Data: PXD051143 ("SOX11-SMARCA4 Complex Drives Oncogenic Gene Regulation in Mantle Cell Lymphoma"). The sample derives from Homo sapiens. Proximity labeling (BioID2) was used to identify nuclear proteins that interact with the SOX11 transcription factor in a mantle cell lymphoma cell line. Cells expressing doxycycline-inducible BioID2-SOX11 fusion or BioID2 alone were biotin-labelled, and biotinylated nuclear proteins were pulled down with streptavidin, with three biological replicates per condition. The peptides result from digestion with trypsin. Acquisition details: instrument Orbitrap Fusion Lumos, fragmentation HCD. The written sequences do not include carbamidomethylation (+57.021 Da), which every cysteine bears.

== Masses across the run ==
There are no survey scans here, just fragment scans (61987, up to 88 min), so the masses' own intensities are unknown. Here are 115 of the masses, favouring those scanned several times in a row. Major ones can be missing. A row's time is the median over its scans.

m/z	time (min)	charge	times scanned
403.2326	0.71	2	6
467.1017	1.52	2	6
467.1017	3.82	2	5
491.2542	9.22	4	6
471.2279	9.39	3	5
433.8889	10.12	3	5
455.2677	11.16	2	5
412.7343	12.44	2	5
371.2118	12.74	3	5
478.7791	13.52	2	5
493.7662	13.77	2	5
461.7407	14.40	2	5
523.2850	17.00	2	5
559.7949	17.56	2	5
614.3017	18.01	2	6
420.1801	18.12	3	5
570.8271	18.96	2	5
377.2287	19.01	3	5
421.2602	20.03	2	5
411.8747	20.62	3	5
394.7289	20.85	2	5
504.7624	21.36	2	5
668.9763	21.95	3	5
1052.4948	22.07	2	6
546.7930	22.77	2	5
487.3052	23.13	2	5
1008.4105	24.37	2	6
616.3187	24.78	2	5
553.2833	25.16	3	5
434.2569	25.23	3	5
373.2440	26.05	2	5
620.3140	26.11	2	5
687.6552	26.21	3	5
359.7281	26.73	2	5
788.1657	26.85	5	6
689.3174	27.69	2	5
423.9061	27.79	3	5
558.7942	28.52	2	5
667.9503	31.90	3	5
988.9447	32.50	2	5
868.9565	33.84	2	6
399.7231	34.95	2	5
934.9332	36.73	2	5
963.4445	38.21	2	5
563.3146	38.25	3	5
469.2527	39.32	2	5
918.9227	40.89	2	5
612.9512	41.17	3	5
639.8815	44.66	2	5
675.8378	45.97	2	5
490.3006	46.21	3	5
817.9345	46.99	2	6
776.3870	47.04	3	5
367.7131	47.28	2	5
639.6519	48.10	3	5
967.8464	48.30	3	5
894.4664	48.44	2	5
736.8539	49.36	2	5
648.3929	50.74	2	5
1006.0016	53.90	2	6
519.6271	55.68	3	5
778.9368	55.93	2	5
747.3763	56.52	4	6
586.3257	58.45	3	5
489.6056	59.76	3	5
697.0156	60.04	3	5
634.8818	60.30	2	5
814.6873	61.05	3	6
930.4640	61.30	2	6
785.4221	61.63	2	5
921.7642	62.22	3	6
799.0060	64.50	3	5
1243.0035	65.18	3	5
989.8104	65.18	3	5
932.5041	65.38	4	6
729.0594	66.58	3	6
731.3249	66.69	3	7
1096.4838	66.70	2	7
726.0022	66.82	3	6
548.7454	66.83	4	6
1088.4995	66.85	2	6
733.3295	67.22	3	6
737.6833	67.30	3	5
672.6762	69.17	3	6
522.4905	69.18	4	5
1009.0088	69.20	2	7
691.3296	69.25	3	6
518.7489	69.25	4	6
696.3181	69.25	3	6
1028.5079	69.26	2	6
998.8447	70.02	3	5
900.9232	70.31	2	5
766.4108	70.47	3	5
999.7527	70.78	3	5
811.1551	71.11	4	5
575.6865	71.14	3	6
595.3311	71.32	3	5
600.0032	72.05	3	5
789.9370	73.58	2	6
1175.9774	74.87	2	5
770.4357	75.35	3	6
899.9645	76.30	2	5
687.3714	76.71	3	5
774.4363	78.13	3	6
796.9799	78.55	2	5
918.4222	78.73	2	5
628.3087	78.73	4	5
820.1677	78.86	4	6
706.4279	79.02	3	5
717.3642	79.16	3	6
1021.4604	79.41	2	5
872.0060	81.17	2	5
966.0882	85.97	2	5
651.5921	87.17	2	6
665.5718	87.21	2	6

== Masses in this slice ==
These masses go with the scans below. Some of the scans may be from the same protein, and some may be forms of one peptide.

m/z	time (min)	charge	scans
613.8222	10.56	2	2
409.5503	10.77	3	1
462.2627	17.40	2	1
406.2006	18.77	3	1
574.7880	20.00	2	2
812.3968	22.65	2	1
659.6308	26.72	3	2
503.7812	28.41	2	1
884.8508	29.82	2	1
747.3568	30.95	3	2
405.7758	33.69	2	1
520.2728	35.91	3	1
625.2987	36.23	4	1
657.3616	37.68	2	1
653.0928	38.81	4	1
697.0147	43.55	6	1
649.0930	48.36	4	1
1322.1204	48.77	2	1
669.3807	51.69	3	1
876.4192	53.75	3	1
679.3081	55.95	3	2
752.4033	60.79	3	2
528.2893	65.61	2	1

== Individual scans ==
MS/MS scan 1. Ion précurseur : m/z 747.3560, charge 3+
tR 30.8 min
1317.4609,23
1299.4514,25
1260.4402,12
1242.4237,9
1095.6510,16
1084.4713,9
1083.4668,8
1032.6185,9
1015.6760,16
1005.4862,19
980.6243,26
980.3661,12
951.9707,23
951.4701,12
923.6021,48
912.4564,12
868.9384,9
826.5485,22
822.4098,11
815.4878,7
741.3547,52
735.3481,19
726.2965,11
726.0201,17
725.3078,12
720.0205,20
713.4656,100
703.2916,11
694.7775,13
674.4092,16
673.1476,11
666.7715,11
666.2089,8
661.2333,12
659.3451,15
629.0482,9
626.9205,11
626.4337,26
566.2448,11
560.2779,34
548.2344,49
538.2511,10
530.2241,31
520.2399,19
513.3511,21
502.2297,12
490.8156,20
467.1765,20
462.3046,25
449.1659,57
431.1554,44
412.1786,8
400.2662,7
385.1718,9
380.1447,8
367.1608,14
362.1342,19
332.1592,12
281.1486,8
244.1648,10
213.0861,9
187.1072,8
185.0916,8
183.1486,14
Labelled peaks: 244.1648 y2 +PK, 400.2662 y3 +R, 513.3511 y4 +I, 626.4337 y5 +L, 713.4656 y6 +S, 826.5485 y7 +I, 923.6021 y8 +P, 462.3046 y8 2+, 980.6243 y9 +G, 490.8156 y9 2+, 1095.6510 y10 +D, 868.9384 y15 2+, 912.4564 y16 2+ +S, 1005.4862 y18 2+ +AD, 1260.4402 b11, 1317.4609 b12 +G, 213.0861 b2-H2O, 980.3661 b9-H2O, 1242.4237 b11-H2O, 1299.4514 b12-H2O, 726.0201 parent-CH4SO 3+, 741.3547 parent-H2O 3+
Proposed sequence: ETADSHENNM(ox)DGPISLIRPK (99%)

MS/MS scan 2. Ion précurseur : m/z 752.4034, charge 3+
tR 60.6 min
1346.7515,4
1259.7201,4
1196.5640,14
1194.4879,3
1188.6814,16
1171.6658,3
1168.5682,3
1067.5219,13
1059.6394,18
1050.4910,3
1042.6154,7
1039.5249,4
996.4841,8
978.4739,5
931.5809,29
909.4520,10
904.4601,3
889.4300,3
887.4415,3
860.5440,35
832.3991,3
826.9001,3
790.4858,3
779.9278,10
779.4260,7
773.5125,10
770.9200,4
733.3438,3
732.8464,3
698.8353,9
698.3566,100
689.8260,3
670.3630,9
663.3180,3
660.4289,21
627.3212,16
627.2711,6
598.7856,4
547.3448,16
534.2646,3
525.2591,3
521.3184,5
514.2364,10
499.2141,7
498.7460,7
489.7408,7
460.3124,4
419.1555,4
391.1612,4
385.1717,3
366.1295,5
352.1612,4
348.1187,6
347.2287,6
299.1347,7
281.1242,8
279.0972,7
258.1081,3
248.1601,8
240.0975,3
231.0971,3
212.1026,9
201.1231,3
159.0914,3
Labelled peaks: 248.1601 y2 +TK, 347.2287 y3 +V, 460.3124 y4 +L, 547.3448 y5 +S, 660.4289 y6 +L, 773.5125 y7 +I, 860.5440 y8 +S, 931.5809 y9 +A, 1059.6394 y10 +Q, 1188.6814 y11 +E, 1259.7201 y12 +A, 1346.7515 y13 +S, 779.4260 y15 2+ +PN, 514.2364 b4, 627.3212 b5 +L, 698.3566 b6 +A, 909.4520 b8 +PN, 996.4841 b9 +S, 498.7460 b9 2+, 1067.5219 b10 +A, 534.2646 b10 2+, 1196.5640 b11 +E, 598.7856 b11 2+, 1042.6154 y10-NH3, 521.3184 y10-H2O 2+, 1171.6658 y11-NH3, 770.9200 y15-NH3 2+, 978.4739 b9-H2O, 489.7408 b9-H2O 2+, 1050.4910 b10-NH3, 525.2591 b10-H2O 2+, 689.8260 b13-NH3 2+, 732.8464 b14-H2O 2+, 670.3630 a6, 1039.5249 a10, 1168.5682 a11, 201.1231 internal SI, 212.1026 internal PN, 240.0975 internal EQ-H2O, 258.1081 internal EQ, 281.1242 internal PNS-H2O, 299.1347 internal PNS, 499.2141 internal PNSAE, 627.2711 internal PNSAEQ, 733.3438 b14-H2O 2+ isotope, 779.9278 y15 2+ isotope
Proposed sequence: RNQDLAPNSAEQASILSLVTK (99%)

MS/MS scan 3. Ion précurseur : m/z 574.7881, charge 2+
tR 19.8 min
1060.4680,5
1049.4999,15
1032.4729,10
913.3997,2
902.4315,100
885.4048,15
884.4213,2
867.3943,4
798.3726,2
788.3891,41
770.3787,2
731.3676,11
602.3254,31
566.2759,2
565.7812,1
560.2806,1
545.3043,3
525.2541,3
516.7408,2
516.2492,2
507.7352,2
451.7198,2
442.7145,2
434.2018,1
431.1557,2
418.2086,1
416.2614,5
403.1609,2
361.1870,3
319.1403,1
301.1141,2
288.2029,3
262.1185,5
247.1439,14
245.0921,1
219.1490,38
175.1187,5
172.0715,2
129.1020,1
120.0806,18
Labelled peaks: 175.1187 y1 +R, 288.2029 y2 +I, 416.2614 y3 +Q, 545.3043 y4 +E, 602.3254 y5 +G, 731.3676 y6 +E, 788.3891 y7 +G, 902.4315 y8 +N, 451.7198 y8 2+, 1049.4999 y9 +F, 525.2541 y9 2+, 247.1439 b2 +VF, 361.1870 b3 +N, 418.2086 b4 +G, 770.3787 y7-H2O, 884.4213 y8-H2O, 885.4048 y8-NH3, 442.7145 y8-H2O 2+, 1032.4729 y9-NH3, 516.2492 y9-H2O 2+, 516.7408 y9-NH3 2+, 219.1490 a2, 565.7812 parent-H2O 2+, 566.2759 parent-NH3 2+, 172.0715 internal NG, 262.1185 internal FN, 301.1141 internal NGE, 319.1403 internal FNG, 120.0806 imm F
Proposed sequence: VFNGEGEQIR (99%)

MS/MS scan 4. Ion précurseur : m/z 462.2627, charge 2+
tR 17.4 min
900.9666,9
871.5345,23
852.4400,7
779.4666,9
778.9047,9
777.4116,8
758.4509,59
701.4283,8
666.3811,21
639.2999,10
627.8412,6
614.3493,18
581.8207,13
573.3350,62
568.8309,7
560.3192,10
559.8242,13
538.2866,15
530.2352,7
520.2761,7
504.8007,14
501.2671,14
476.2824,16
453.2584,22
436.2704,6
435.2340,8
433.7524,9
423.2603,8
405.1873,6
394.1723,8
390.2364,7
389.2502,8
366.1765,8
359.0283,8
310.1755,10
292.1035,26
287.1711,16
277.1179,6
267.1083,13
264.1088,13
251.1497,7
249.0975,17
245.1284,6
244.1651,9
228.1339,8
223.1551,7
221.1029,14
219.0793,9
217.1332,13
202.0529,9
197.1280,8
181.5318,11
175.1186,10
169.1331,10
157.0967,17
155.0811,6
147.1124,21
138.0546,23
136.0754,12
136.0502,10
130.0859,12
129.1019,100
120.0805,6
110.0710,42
Labelled peaks: 147.1124 y1 +K, 310.1755 y2 +Y, 423.2603 y3 +I, 538.2866 y4 +D, 666.3811 y5 +K, 779.4666 y6 +L, 390.2364 y6 2+, 433.7524 y7 2+ +S, 501.2671 b5, 614.3493 b6 +I, 777.4116 b7 +Y, 129.1019 y1-H2O, 130.0859 y1-NH3, 520.2761 y4-H2O, 453.2584 parent-H2O 2+, 136.0754 imm Y
Proposed sequence: GSLKDIYK (99%)

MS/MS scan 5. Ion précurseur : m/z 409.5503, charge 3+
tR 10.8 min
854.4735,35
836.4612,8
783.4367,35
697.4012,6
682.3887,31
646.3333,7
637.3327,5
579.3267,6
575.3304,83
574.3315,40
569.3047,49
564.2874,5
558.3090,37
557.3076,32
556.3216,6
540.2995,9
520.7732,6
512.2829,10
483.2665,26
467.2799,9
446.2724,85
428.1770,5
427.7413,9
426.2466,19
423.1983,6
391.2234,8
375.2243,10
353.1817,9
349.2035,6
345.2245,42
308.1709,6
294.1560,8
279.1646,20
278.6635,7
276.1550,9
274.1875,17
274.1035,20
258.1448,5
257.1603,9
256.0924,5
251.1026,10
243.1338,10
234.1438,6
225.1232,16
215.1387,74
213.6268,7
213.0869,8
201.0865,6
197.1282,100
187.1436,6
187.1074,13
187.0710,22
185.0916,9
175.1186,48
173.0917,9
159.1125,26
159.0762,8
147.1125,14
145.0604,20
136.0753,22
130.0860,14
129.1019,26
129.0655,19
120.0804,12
Labelled peaks: 147.1125 y1 +K, 276.1550 y2 +E, 375.2243 y3 +V, 512.2829 y4 +H, 569.3047 y5 +G, 682.3887 y6 +I, 783.4367 y7 +T, 854.4735 y8 +A, 427.7413 y8 2+, 520.7732 y10 2+ +GE, 564.2874 y11 2+ +S, 187.1074 b2 +VS, 129.1019 y1-H2O, 130.0860 y1-NH3, 258.1448 y2-H2O, 836.4612 y8-H2O, 159.1125 a2, 256.0924 internal SGE-H2O, 274.1035 internal SGE, 294.1560 internal GHV, 308.1709 internal IGH, 423.1983 internal GHVE
Proposed sequence: VSGEATIGHVEK (99%)

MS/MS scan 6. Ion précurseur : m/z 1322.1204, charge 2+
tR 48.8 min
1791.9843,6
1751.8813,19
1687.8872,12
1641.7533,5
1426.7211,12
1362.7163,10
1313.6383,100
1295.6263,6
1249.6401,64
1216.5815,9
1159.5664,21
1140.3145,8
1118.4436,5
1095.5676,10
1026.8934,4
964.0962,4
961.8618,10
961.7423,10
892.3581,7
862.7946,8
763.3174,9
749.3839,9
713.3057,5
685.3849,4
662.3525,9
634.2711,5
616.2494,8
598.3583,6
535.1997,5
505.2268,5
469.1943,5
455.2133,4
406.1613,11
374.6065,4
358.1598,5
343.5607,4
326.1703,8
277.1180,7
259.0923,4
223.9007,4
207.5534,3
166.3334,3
Labelled peaks: 662.3525 y6, 749.3839 y7 +S, 1159.5664 y11, 1216.5815 y12 +G, 1313.6383 y13 +P, 1426.7211 y14 +I, 1751.8813 y17 +PEV, 277.1180 b2 +FE, 406.1613 b3 +E, 505.2268 b4 +V, 634.2711 b5 +E, 763.3174 b6 +E, 892.3581 b7 +E, 1118.4436 b9 +PE, 598.3583 y6-CH4SO, 685.3849 y7-CH4SO, 1095.5676 y11-CH4SO, 1249.6401 y13-CH4SO, 1295.6263 y13-H2O, 1362.7163 y14-CH4SO, 1687.8872 y17-CH4SO, 259.0923 internal EE, 326.1703 internal PEV, 358.1598 internal EEV, 455.2133 internal EPEV
Proposed sequence: FEEVEEEPEVIPGPPSESPGM(ox)LTK (99%)

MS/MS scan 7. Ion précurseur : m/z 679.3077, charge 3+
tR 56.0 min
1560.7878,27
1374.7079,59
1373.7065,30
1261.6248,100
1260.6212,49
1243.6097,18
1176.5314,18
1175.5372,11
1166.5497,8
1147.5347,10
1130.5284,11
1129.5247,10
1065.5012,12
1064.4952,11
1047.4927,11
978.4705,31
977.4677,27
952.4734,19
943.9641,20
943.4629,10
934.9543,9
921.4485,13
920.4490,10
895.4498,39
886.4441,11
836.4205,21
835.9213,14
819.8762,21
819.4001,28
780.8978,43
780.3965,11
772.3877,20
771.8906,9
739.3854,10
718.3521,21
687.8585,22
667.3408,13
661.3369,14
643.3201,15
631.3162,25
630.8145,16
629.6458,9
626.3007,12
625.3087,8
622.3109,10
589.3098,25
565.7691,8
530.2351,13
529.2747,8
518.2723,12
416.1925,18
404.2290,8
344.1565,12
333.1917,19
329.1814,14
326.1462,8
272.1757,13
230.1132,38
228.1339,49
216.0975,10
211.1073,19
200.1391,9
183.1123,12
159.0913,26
Labelled peaks: 1176.5314 y9, 819.8762 y13 2+, 211.1073 y3-H2O 2+
Proposed sequence: FSYPDIHFDM(ox)NLTYEK (60%); else NTNEEDDEVREAMTRAR (10%)
Different peptides fit this precursor.
Likely co-fragmented peptide: INTQWLLTSGTTEANAWK [z=3] - 228.1339 b2, 329.1814 b3, 333.1917 y2, 404.2290 y3, 518.2723 y4, 589.3098 y5, 643.3201 b5, 718.3521 y6, 819.4001 y7, 920.4490 y8, 977.4677 y9, 1064.4952 y10

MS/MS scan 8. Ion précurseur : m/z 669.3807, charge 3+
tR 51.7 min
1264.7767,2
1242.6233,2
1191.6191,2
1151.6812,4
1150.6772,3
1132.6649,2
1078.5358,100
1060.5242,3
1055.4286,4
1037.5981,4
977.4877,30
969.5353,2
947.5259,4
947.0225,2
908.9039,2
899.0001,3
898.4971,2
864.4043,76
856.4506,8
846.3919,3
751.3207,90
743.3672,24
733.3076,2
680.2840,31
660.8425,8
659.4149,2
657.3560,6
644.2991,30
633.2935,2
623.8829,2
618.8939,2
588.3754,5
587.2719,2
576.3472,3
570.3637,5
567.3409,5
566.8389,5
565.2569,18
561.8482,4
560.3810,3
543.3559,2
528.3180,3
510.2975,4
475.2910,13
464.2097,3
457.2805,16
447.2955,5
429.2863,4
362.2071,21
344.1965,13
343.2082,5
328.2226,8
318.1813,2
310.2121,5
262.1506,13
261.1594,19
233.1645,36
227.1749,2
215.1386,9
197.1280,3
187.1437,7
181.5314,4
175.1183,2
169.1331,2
Labelled peaks: 175.1183 y1 +R, 343.2082 y3 +AP, 587.2719 y5 +ED, 644.2991 y6 +G, 743.3672 y7 +V, 856.4506 y8 +L, 969.5353 y9 +L, 1242.6233 y12 +DGT, 898.4971 y17 2+, 947.0225 y18 2+ +P, 310.2121 b3 +IPV, 1037.5981 b10, 1150.6772 b11 +L, 510.2975 b10-H2O 2+, 1132.6649 b11-H2O, 566.8389 b11-H2O 2+, 567.3409 b11-H2O 2+ isotope, 899.0001 y17 2+ isotope, 947.5259 y18 2+ isotope, 1151.6812 b11 isotope
Proposed sequence: IPVINKVDGTLLVGEDAPR (99%)
Likely co-fragmented peptide: FITLLADTSDSR [z=2] - 261.1594 b2, 262.1506 y2, 362.2071 b3, 464.2097 y4, 475.2910 b4, 565.2569 y5, 588.3754 b5, 659.4149 b6, 680.2840 y6, 751.3207 y7, 864.4043 y8, 977.4877 y9, 1078.5358 y10, 1191.6191 y11

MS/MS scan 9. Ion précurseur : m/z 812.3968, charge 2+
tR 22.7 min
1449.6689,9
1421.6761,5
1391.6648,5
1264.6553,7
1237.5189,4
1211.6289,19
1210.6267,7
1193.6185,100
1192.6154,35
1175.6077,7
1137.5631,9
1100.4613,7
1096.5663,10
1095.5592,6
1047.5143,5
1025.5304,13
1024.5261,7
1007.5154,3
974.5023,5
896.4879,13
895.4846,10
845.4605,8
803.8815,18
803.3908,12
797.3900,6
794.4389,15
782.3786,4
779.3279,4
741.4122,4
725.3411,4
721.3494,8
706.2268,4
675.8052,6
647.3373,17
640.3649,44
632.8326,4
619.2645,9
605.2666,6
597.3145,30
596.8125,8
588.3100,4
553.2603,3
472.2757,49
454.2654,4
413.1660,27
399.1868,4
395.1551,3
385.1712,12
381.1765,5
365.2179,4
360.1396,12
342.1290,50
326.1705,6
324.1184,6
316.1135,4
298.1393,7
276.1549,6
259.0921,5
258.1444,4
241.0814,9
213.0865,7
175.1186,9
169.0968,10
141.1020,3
Labelled peaks: 175.1186 y1 +R, 845.4605 y7, 974.5023 y8 +E, 1137.5631 y9 +Y, 647.3373 y10 2+ +R, 779.3279 b6, 1100.4613 b9 +FSS, 1237.5189 b10 +H, 619.2645 b10 2+, 675.8052 b11 2+ +I, 1449.6689 b12 +V, 725.3411 b12 2+, 1391.6648 y11-NH3, 1421.6761 a12, 803.3908 parent-H2O 2+, 803.8815 parent-NH3 2+
Proposed sequence: SQDRYEFSSHIVR (99%)

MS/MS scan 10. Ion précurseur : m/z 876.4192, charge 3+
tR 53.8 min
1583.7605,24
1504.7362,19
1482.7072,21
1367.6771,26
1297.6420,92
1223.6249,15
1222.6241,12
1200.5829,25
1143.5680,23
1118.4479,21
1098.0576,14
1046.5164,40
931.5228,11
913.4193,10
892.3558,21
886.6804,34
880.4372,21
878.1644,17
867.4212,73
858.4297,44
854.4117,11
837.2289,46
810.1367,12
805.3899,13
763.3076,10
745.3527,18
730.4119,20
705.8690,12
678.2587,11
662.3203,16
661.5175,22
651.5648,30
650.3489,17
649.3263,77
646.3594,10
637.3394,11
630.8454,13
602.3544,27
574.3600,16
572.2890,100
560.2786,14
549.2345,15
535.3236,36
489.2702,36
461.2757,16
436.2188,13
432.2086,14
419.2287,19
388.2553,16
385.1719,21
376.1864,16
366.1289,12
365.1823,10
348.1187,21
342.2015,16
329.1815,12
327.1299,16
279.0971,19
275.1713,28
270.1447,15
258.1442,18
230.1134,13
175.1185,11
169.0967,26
Against scan 6, this peptide measures about 15.99 Da lighter. The peaks in common include that scan's b6, b7 and b9. Shifted by that mass: that scan's y6 to 646.3594, y11 to 1143.5680, y12 to 1200.5829, y13 to 1297.6420.
Labelled peaks: 646.3594 y6, 1046.5164 y10, 1143.5680 y11 +P, 572.2890 y11 2+, 1200.5829 y12 +G, 1297.6420 y13 +P, 649.3263 y13 2+, 705.8690 y14 2+ +I, 763.3076 b6, 892.3558 b7 +E, 1118.4479 b9 +PE, 342.2015 internal EVI, 436.2188 internal PGPPS
Proposed sequence: FEEVEEEPEVIPGPPSESPGMLTK (90%)

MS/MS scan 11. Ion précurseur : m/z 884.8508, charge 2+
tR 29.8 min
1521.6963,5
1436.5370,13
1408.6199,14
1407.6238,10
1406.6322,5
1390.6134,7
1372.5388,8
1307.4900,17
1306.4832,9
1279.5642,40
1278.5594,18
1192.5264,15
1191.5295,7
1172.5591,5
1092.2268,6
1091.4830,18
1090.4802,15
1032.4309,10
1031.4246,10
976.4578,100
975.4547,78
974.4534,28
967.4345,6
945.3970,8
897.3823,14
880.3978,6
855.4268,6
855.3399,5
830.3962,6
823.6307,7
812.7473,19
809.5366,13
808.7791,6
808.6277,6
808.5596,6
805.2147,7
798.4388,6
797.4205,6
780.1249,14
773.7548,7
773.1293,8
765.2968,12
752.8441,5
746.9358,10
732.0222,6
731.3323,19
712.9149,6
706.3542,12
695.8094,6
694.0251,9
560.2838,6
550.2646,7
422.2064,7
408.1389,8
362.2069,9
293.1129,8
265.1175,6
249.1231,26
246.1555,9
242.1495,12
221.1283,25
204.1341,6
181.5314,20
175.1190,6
Labelled peaks: 204.1341 y2 +GK, 422.2064 y4 +AM(ox), 550.2646 y5 +Q, 1031.4246 y9, 1306.4832 y11 +DC, 880.3978 y8-CH4SO, 967.4345 y9-CH4SO, 1032.4309 y9 isotope
Proposed sequence: GLYEDCSSCFQAM(ox)GK (90%)

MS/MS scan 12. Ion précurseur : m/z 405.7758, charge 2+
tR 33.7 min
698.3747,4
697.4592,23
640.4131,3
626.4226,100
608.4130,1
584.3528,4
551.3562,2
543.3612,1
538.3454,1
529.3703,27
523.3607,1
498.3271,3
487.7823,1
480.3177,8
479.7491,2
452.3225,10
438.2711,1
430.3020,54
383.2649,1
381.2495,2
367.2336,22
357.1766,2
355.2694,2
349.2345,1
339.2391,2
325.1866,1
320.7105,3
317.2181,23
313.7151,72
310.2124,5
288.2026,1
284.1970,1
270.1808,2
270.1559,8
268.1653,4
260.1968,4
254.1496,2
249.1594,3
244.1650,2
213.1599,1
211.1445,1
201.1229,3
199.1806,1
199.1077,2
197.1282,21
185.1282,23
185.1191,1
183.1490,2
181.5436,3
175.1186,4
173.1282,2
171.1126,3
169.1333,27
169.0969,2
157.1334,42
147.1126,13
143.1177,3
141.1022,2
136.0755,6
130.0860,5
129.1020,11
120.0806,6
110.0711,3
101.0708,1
Labelled peaks: 147.1126 y1 +K, 260.1968 y2 +L, 317.2181 y3 +G, 430.3020 y4 +I, 529.3703 y5 +V, 626.4226 y6 +P, 313.7151 y6 2+, 697.4592 y7 +A, 349.2345 y7 2+, 185.1282 b2 +IA, 381.2495 b4 +PV, 551.3562 b6 +IG, 129.1020 y1-H2O, 130.0860 y1-NH3, 157.1334 a2, 523.3607 a6, 141.1022 internal AP-CO, 143.1177 internal IG-CO, 169.0969 internal AP, 169.1333 internal PV-CO, 171.1126 internal IG, 197.1282 internal PV, 213.1599 internal VI, 268.1653 internal APV, 270.1808 internal VIG, 284.1970 internal IGL, 310.2124 internal PVI, 367.2336 internal PVIG, 383.2649 internal VIGL, 480.3177 internal PVIGL
Proposed sequence: IAPVIGLK (99%)

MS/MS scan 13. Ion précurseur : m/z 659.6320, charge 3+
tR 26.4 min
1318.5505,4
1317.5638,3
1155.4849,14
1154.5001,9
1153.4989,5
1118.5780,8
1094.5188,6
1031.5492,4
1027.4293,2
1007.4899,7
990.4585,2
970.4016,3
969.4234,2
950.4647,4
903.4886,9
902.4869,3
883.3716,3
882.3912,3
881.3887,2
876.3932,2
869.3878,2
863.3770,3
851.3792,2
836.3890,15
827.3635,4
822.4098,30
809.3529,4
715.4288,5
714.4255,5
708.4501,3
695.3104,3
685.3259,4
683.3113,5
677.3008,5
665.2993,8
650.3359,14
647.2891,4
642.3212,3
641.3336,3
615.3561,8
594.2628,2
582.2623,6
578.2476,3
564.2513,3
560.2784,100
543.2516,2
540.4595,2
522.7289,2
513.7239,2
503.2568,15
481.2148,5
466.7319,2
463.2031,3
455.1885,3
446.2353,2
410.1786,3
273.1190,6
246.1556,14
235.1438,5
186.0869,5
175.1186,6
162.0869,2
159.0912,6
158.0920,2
Labelled peaks: 463.2031 y4, 578.2476 y5 +D, 863.3770 y7 +RE, 513.7239 y8 2+ +Y, 1155.4849 y9 +E, 685.3259 b6, 822.4098 b7 +H
Proposed sequence: LEEEALHEYREDSNDK (90%)

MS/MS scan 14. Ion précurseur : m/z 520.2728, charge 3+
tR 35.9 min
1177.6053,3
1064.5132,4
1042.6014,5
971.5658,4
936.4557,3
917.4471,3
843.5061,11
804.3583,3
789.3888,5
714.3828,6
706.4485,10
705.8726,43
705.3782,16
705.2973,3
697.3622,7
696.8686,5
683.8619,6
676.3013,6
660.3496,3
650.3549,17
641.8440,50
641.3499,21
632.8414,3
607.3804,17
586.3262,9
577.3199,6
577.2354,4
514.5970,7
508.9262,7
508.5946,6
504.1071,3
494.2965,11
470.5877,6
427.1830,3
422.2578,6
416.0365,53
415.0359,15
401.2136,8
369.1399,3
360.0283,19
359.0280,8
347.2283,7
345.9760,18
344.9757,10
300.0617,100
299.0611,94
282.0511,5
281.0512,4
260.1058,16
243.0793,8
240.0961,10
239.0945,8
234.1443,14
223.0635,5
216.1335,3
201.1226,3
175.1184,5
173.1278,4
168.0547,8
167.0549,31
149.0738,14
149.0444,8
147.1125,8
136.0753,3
Labelled peaks: 147.1125 y1 +K, 234.1443 y2 +S, 347.2283 y3 +L, 494.2965 y4 +F, 607.3804 y5 +L, 706.4485 y6 +V, 843.5061 y7 +H, 422.2578 y7 2+, 971.5658 y8 +Q, 1042.6014 y9 +A, 586.3262 y10 2+ +E, 650.3549 y11 2+ +Q, 714.3828 y12 2+ +Q, 260.1058 b2 +MQ, 427.1830 b7 2+, 216.1335 y2-H2O, 577.3199 y10-H2O 2+, 641.3499 y11-H2O 2+, 641.8440 y11-NH3 2+, 705.3782 y12-H2O 2+, 705.8726 y12-NH3 2+, 243.0793 b2-NH3, 514.5970 parent-NH3 3+
Proposed sequence: MQQEAQHVLFLSK (99%)

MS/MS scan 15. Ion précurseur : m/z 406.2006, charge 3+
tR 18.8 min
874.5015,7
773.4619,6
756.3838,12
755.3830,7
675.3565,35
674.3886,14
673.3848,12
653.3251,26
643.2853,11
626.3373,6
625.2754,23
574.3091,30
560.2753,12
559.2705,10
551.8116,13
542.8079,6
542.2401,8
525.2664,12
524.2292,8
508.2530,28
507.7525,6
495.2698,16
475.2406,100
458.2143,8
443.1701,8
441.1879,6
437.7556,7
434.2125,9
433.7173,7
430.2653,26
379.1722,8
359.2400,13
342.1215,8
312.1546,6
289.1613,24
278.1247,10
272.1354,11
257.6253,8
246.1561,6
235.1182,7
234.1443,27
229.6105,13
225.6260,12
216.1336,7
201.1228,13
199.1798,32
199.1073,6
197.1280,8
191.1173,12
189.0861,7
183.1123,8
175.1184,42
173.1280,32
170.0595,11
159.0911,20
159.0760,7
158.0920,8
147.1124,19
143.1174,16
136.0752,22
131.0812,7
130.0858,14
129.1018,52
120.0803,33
Labelled peaks: 175.1184 y1 +R, 289.1613 y2 +N, 475.2406 y3 +W, 574.3091 y4 +V, 675.3565 y5 +T, 342.1215 b3 +M(ox)GH, 443.1701 b4 +T, 542.2401 b5 +V, 643.2853 b6 +T, 158.0920 y1-NH3, 272.1354 y2-NH3, 458.2143 y3-NH3, 229.6105 y3-NH3 2+, 278.1247 b3-CH4SO, 379.1722 b4-CH4SO, 524.2292 b5-H2O, 625.2754 b6-H2O, 159.0911 imm W
Proposed sequence: M(ox)GHTVTVWNR (99%)

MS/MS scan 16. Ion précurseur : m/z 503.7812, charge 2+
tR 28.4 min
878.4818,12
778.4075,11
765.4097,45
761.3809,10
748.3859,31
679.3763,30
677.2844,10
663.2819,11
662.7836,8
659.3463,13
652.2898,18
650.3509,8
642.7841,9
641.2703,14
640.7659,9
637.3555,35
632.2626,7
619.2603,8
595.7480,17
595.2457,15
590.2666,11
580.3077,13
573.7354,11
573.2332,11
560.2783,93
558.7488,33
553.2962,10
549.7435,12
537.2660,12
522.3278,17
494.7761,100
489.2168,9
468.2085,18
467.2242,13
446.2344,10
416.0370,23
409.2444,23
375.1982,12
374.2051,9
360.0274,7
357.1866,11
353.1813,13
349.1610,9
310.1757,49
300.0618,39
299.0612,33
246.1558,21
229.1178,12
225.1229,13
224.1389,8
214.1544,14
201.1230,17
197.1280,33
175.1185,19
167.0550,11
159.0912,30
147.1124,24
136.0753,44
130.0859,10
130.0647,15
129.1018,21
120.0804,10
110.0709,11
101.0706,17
Labelled peaks: 147.1124 y1 +K, 310.1757 y2 +Y, 409.2444 y3 +V, 522.3278 y4 +I, 637.3555 y5 +D, 765.4097 y6 +Q, 129.1018 y1-H2O, 130.0859 y1-NH3, 748.3859 y6-NH3, 374.2051 y6-H2O 2+, 224.1389 b2-H2O, 225.1229 b2-NH3, 353.1813 b3-NH3, 467.2242 b4-H2O, 468.2085 b4-NH3, 580.3077 b5-H2O, 679.3763 b6-H2O, 101.0706 a1, 214.1544 a2, 494.7761 parent-H2O 2+, 201.1230 internal DI-CO, 229.1178 internal DI, 136.0753 imm Y
Proposed sequence: QLQDIVYK (99%)

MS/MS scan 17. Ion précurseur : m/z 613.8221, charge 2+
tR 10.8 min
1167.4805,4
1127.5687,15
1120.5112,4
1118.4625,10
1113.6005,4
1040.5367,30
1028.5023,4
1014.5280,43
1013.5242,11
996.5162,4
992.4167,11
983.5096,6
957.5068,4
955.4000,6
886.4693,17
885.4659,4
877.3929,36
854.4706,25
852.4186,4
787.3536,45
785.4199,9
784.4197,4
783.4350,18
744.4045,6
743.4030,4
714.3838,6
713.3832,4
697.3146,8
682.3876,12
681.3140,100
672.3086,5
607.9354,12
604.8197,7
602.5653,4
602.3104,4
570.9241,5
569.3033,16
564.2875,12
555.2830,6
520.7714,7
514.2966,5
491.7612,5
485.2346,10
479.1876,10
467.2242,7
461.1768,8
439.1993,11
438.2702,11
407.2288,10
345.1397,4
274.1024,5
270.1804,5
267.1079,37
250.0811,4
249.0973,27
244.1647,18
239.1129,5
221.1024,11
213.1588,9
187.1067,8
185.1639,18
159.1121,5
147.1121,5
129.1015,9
Same neutral mass as scan 5, in a different charge state and at about the same time. Recurring here: scan 5's b2, y1, y5, y6, y7, y8, y10 2+ and y11 2+.
Labelled peaks: 147.1121 y1 +K, 569.3033 y5, 682.3876 y6 +I, 783.4350 y7 +T, 854.4706 y8 +A, 983.5096 y9 +E, 1040.5367 y10 +G, 520.7714 y10 2+, 1127.5687 y11 +S, 564.2875 y11 2+, 187.1067 b2 +VS, 852.4186 b9, 129.1015 y1-H2O, 555.2830 y11-H2O 2+, 159.1121 a2, 604.8197 parent-H2O 2+, 274.1024 internal SGE, 345.1397 internal SGEA
Proposed sequence: VSGEATIGHVEK (99%)
Likely co-fragmented peptide: LVGATATSSPPPK [z=2] - 213.1588 b2, 244.1647 y2, 270.1804 b3, 438.2702 y4, 713.3832 y7, 784.4197 y8, 885.4659 b10, 1013.5242 y11

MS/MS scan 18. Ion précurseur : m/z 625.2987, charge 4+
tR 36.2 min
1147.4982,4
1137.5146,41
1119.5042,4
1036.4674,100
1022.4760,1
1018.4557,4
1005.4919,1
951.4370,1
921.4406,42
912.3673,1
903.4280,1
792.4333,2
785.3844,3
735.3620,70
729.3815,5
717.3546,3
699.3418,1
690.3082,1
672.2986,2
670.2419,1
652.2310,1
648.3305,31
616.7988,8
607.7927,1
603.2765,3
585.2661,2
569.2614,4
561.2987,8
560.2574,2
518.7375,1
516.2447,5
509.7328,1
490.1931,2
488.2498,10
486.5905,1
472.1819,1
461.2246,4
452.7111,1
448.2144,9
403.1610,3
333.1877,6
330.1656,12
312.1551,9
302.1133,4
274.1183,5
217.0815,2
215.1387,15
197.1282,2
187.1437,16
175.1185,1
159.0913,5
Labelled peaks: 1005.4919 y9, 729.3815 y13 2+, 486.5905 y13 3+, 670.2419 b7, 912.3673 b9 +LE, 785.3844 y14-NH3 2+, 652.2310 b7-H2O
Proposed sequence: GHDEGSSLEEPLIESSEVADNRK (60%)

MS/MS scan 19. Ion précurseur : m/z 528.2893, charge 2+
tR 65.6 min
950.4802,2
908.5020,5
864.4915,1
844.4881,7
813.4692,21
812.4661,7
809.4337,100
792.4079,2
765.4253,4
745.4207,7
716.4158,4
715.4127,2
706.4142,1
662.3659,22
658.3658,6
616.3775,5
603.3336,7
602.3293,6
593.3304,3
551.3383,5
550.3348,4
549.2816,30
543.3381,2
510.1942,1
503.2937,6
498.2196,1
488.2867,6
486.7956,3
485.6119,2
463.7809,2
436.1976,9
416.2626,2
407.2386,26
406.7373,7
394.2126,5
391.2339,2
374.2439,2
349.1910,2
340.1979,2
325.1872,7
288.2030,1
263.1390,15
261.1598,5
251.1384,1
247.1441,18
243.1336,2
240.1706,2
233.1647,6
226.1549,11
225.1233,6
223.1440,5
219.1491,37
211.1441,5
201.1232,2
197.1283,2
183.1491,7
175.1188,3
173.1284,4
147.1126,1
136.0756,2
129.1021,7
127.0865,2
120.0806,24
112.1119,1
Labelled peaks: 175.1188 y1 +R, 436.1976 y3 +CT, 549.2816 y4 +L, 662.3659 y5 +L, 809.4337 y6 +F, 908.5020 y7 +V, 247.1441 b2 +FV, 394.2126 b3 +F, 792.4079 y6-NH3, 219.1491 a2, 233.1647 internal FL-CO, 261.1598 internal FL, 374.2439 internal FLL, 120.0806 imm F
Proposed sequence: FVFLLCTR (99%)

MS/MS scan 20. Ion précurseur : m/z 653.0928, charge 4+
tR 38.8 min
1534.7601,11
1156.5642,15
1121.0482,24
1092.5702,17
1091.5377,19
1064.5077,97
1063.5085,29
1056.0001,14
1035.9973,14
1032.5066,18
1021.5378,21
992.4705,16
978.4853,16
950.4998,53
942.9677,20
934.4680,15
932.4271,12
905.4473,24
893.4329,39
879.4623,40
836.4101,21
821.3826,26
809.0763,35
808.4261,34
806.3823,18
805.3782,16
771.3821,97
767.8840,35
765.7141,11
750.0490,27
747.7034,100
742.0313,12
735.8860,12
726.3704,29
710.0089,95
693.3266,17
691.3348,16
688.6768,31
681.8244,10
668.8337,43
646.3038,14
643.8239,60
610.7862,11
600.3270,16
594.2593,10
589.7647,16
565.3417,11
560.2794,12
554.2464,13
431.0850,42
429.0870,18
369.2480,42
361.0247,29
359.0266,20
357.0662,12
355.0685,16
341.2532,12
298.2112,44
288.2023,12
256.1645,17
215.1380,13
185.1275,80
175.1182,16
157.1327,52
Labelled peaks: 175.1182 y1 +R, 565.3417 y4 +VYK, 808.4261 y6 +NE, 879.4623 y7 +A, 950.4998 y8 +A, 1021.5378 y9 +A, 1092.5702 y10 +A, 668.8337 y12 2+ +PM(ox), 1534.7601 y14 +PT, 767.8840 y14 2+, 836.4101 y15 2+ +H, 893.4329 y16 2+ +N, 942.9677 y17 2+ +V, 978.4853 y18 2+ +A, 1035.9973 y19 2+ +D, 1064.5077 y20 2+ +G, 710.0089 y20 3+, 1121.0482 y21 2+ +L, 747.7034 y21 3+, 1156.5642 y22 2+ +A, 771.3821 y22 3+, 809.0763 y23 3+ +I, 185.1275 b2 +LA, 298.2112 b3 +I, 369.2480 b4 +A, 735.8860 y14-CH4SO 2+, 1032.5066 y20-CH4SO 2+, 1056.0001 y20-NH3 2+, 157.1327 a2, 341.2532 a4, 256.1645 internal AIA
Proposed sequence: LAIALGDAVNHPTPM(ox)AAAANEVYKR (99%)

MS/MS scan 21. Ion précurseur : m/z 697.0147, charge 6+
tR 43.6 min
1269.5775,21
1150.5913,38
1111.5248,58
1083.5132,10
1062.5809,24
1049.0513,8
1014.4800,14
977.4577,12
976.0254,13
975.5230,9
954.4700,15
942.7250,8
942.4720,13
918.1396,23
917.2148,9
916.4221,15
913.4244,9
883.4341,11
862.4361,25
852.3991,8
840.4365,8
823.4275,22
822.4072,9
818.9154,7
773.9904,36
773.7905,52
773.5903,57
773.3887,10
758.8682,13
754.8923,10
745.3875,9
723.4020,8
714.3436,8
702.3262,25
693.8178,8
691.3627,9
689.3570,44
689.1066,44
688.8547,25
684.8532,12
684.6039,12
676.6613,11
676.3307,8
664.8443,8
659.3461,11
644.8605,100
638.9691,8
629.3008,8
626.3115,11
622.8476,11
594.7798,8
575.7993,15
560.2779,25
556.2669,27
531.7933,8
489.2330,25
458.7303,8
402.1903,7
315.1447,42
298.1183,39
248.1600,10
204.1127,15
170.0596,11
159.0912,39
Labelled peaks: 248.1600 y2 +TK, 723.4020 y6, 883.4341 y7 +C, 1150.5913 y10 +PAV, 575.7993 y10 2+, 754.8923 y13 2+ +TEK, 818.9154 y14 2+ +Q, 862.4361 y15 2+ +S, 975.5230 y17 2+ +LL, 1049.0513 y18 2+ +F, 745.3875 y19 3+ +H, 918.1396 y23 3+, 315.1447 b2 +WQ, 298.1183 b2-NH3, 626.3115 internal PVKDAD, 159.0912 imm W, 976.0254 y17 2+ isotope
Proposed sequence: WQPTASEPVKDADPHFHHFLLSQTEKPAVCYQAITK (90%)

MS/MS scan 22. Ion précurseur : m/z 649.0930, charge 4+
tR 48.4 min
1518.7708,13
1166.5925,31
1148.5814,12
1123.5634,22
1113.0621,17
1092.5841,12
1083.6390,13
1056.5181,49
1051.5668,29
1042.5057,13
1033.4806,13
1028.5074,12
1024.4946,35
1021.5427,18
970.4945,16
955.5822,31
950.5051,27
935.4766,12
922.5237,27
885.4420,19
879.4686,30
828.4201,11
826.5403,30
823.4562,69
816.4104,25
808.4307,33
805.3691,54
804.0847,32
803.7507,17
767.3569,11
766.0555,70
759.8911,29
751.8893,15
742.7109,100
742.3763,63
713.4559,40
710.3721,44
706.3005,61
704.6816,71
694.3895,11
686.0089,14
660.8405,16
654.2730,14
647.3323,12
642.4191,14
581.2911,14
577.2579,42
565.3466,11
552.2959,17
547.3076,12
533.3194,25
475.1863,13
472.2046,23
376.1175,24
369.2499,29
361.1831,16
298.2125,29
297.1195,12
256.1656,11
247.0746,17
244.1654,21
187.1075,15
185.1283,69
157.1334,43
Against scan 20, this peptide measures about 16.00 Da lighter. Shared peaks include scan 20's b3, b4, y4, y6, y7, y8, y9 and y10. Moved by the same mass, divided by the ion's charge: scan 20's y12 2+ to 660.8405, y14 to 1518.7708, y14 2+ to 759.8911, y15 2+ to 828.4201, y16 2+ to 885.4420.
Labelled peaks: 565.3466 y4, 694.3895 y5 +E, 808.4307 y6 +N, 879.4686 y7 +A, 950.5051 y8 +A, 1021.5427 y9 +A, 1092.5841 y10 +A, 660.8405 y12 2+ +PM, 1518.7708 y14 +PT, 759.8911 y14 2+, 828.4201 y15 2+ +H, 885.4420 y16 2+ +N, 970.4945 y18 2+ +AV, 647.3323 y18 3+, 1056.5181 y20 2+ +GD, 704.6816 y20 3+, 1113.0621 y21 2+ +L, 742.3763 y21 3+, 1148.5814 y22 2+ +A, 766.0555 y22 3+, 803.7507 y23 3+ +I, 185.1283 b2 +LA, 298.2125 b3 +I, 369.2499 b4 +A, 157.1334 a2, 256.1656 internal AIA, 742.7109 y21 3+ isotope, 804.0847 y23 3+ isotope
Proposed sequence: LAIALGDAVNHPTPMAAAANEVYKR (99%)
Likely co-fragmented peptide: EGQEEVLKEVVESEGER [z=3] - 361.1831 y3, 577.2579 y5, 706.3005 y6, 805.3691 y7, 1033.4806 y9, 1042.5057 b9

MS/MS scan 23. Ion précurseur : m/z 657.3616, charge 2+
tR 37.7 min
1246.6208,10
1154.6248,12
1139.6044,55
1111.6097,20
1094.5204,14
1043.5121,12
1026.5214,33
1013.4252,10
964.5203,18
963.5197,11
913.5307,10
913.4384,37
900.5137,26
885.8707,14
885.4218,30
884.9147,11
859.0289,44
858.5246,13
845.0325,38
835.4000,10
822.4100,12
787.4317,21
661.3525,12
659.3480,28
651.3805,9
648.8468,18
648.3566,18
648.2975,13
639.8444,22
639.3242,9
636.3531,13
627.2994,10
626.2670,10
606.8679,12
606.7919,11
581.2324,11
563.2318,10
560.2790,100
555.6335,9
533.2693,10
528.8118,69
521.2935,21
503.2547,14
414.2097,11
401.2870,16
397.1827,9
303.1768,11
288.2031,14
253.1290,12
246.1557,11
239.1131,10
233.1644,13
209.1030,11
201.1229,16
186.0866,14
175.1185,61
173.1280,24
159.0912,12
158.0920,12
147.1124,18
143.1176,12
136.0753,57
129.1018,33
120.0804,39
Labelled peaks: 175.1185 y1 +R, 288.2031 y2 +L, 401.2870 y3 +L, 787.4317 y6 +EQE, 900.5137 y7 +L, 528.8118 y8 2+ +R, 414.2097 b4, 913.4384 b8, 1026.5214 b9 +L, 1139.6044 b10 +L, 158.0920 y1-NH3, 1154.6248 y9-NH3, 397.1827 b4-NH3, 1111.6097 a10, 648.3566 parent-H2O 2+, 648.8468 parent-NH3 2+
Proposed sequence: AADRLEQELLR (99%)

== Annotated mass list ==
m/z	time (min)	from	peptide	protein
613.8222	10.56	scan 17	VSGEATIGHVEK	PCGF6
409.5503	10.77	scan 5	VSGEATIGHVEK	PCGF6
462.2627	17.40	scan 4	GSLKDIYK	IKZF2
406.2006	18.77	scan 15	M(ox)GHTVTVWNR	GLYR1
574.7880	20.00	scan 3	VFNGEGEQIR	IKZF2
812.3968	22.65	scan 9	SQDRYEFSSHIVR	IKZF2 (or a close relative)
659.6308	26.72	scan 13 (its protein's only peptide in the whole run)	LEEEALHEYREDSNDK	ANKRD11 (rests on one peptide)
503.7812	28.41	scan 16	QLQDIVYK	PCGF6
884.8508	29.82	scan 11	GLYEDCSSCFQAM(ox)GK	GLYR1
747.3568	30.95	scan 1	ETADSHENNM(ox)DGPISLIRPK	IKZF2
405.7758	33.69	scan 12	IAPVIGLK	RPP38
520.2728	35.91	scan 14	MQQEAQHVLFLSK	CCDC137
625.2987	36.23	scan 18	GHDEGSSLEEPLIESSEVADNRK (uncertain)	IKZF2, if the peptide is right
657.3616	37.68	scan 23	AADRLEQELLR	CCDC137
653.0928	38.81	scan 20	LAIALGDAVNHPTPM(ox)AAAANEVYKR	GLYR1
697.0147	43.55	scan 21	WQPTASEPVKDADPHFHHFLLSQTEKPAVCYQAITK	GLYR1
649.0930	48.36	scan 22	LAIALGDAVNHPTPMAAAANEVYKR	GLYR1
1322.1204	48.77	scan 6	FEEVEEEPEVIPGPPSESPGM(ox)LTK	PRPF3
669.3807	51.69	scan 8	IPVINKVDGTLLVGEDAPR	CHD8
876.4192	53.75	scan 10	FEEVEEEPEVIPGPPSESPGMLTK	PRPF3
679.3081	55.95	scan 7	FSYPDIHFDM(ox)NLTYEK (uncertain)	IKZF2, if the peptide is right
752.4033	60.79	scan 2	RNQDLAPNSAEQASILSLVTK	ILF2
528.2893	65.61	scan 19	FVFLLCTR	CHD8 (or a close relative)

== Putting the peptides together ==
- Scans 1, 3, 4 and 9: 4 peptides of Zinc finger protein Helios (IKZF2, Q9UKS7). These scans cover residues 371-390, 452-469 and 508-520 of its 526 residues. 1 of the peptides could also come from a close relative. Scans 7 and 18 may belong here too.
- Scans 5, 16 and 17: 2 peptides of Polycomb group RING finger protein 6 (PCGF6, Q9BYE7). These scans cover residues 190-197 and 279-290 of its 350 residues.
- Scans 8 and 19: 2 peptides of Chromodomain-helicase-DNA-binding protein 8 (CHD8, Q9HCK8). These scans cover residues 1203-1210 and 2315-2333 of its 2581 residues. 1 of the peptides could also come from a close relative.
- Scans 11, 15, 20, 21 and 22: 4 peptides of Cytokine-like nuclear factor N-PAC (GLYR1, Q49A26). These scans cover residues 202-237, 289-298, 408-422 and 509-533 of its 553 residues.
- Scans 14 and 23: 2 peptides of Coiled-coil domain-containing protein 137 (CCDC137, Q6PK04). These scans cover residues 129-141 and 183-193 of its 289 residues.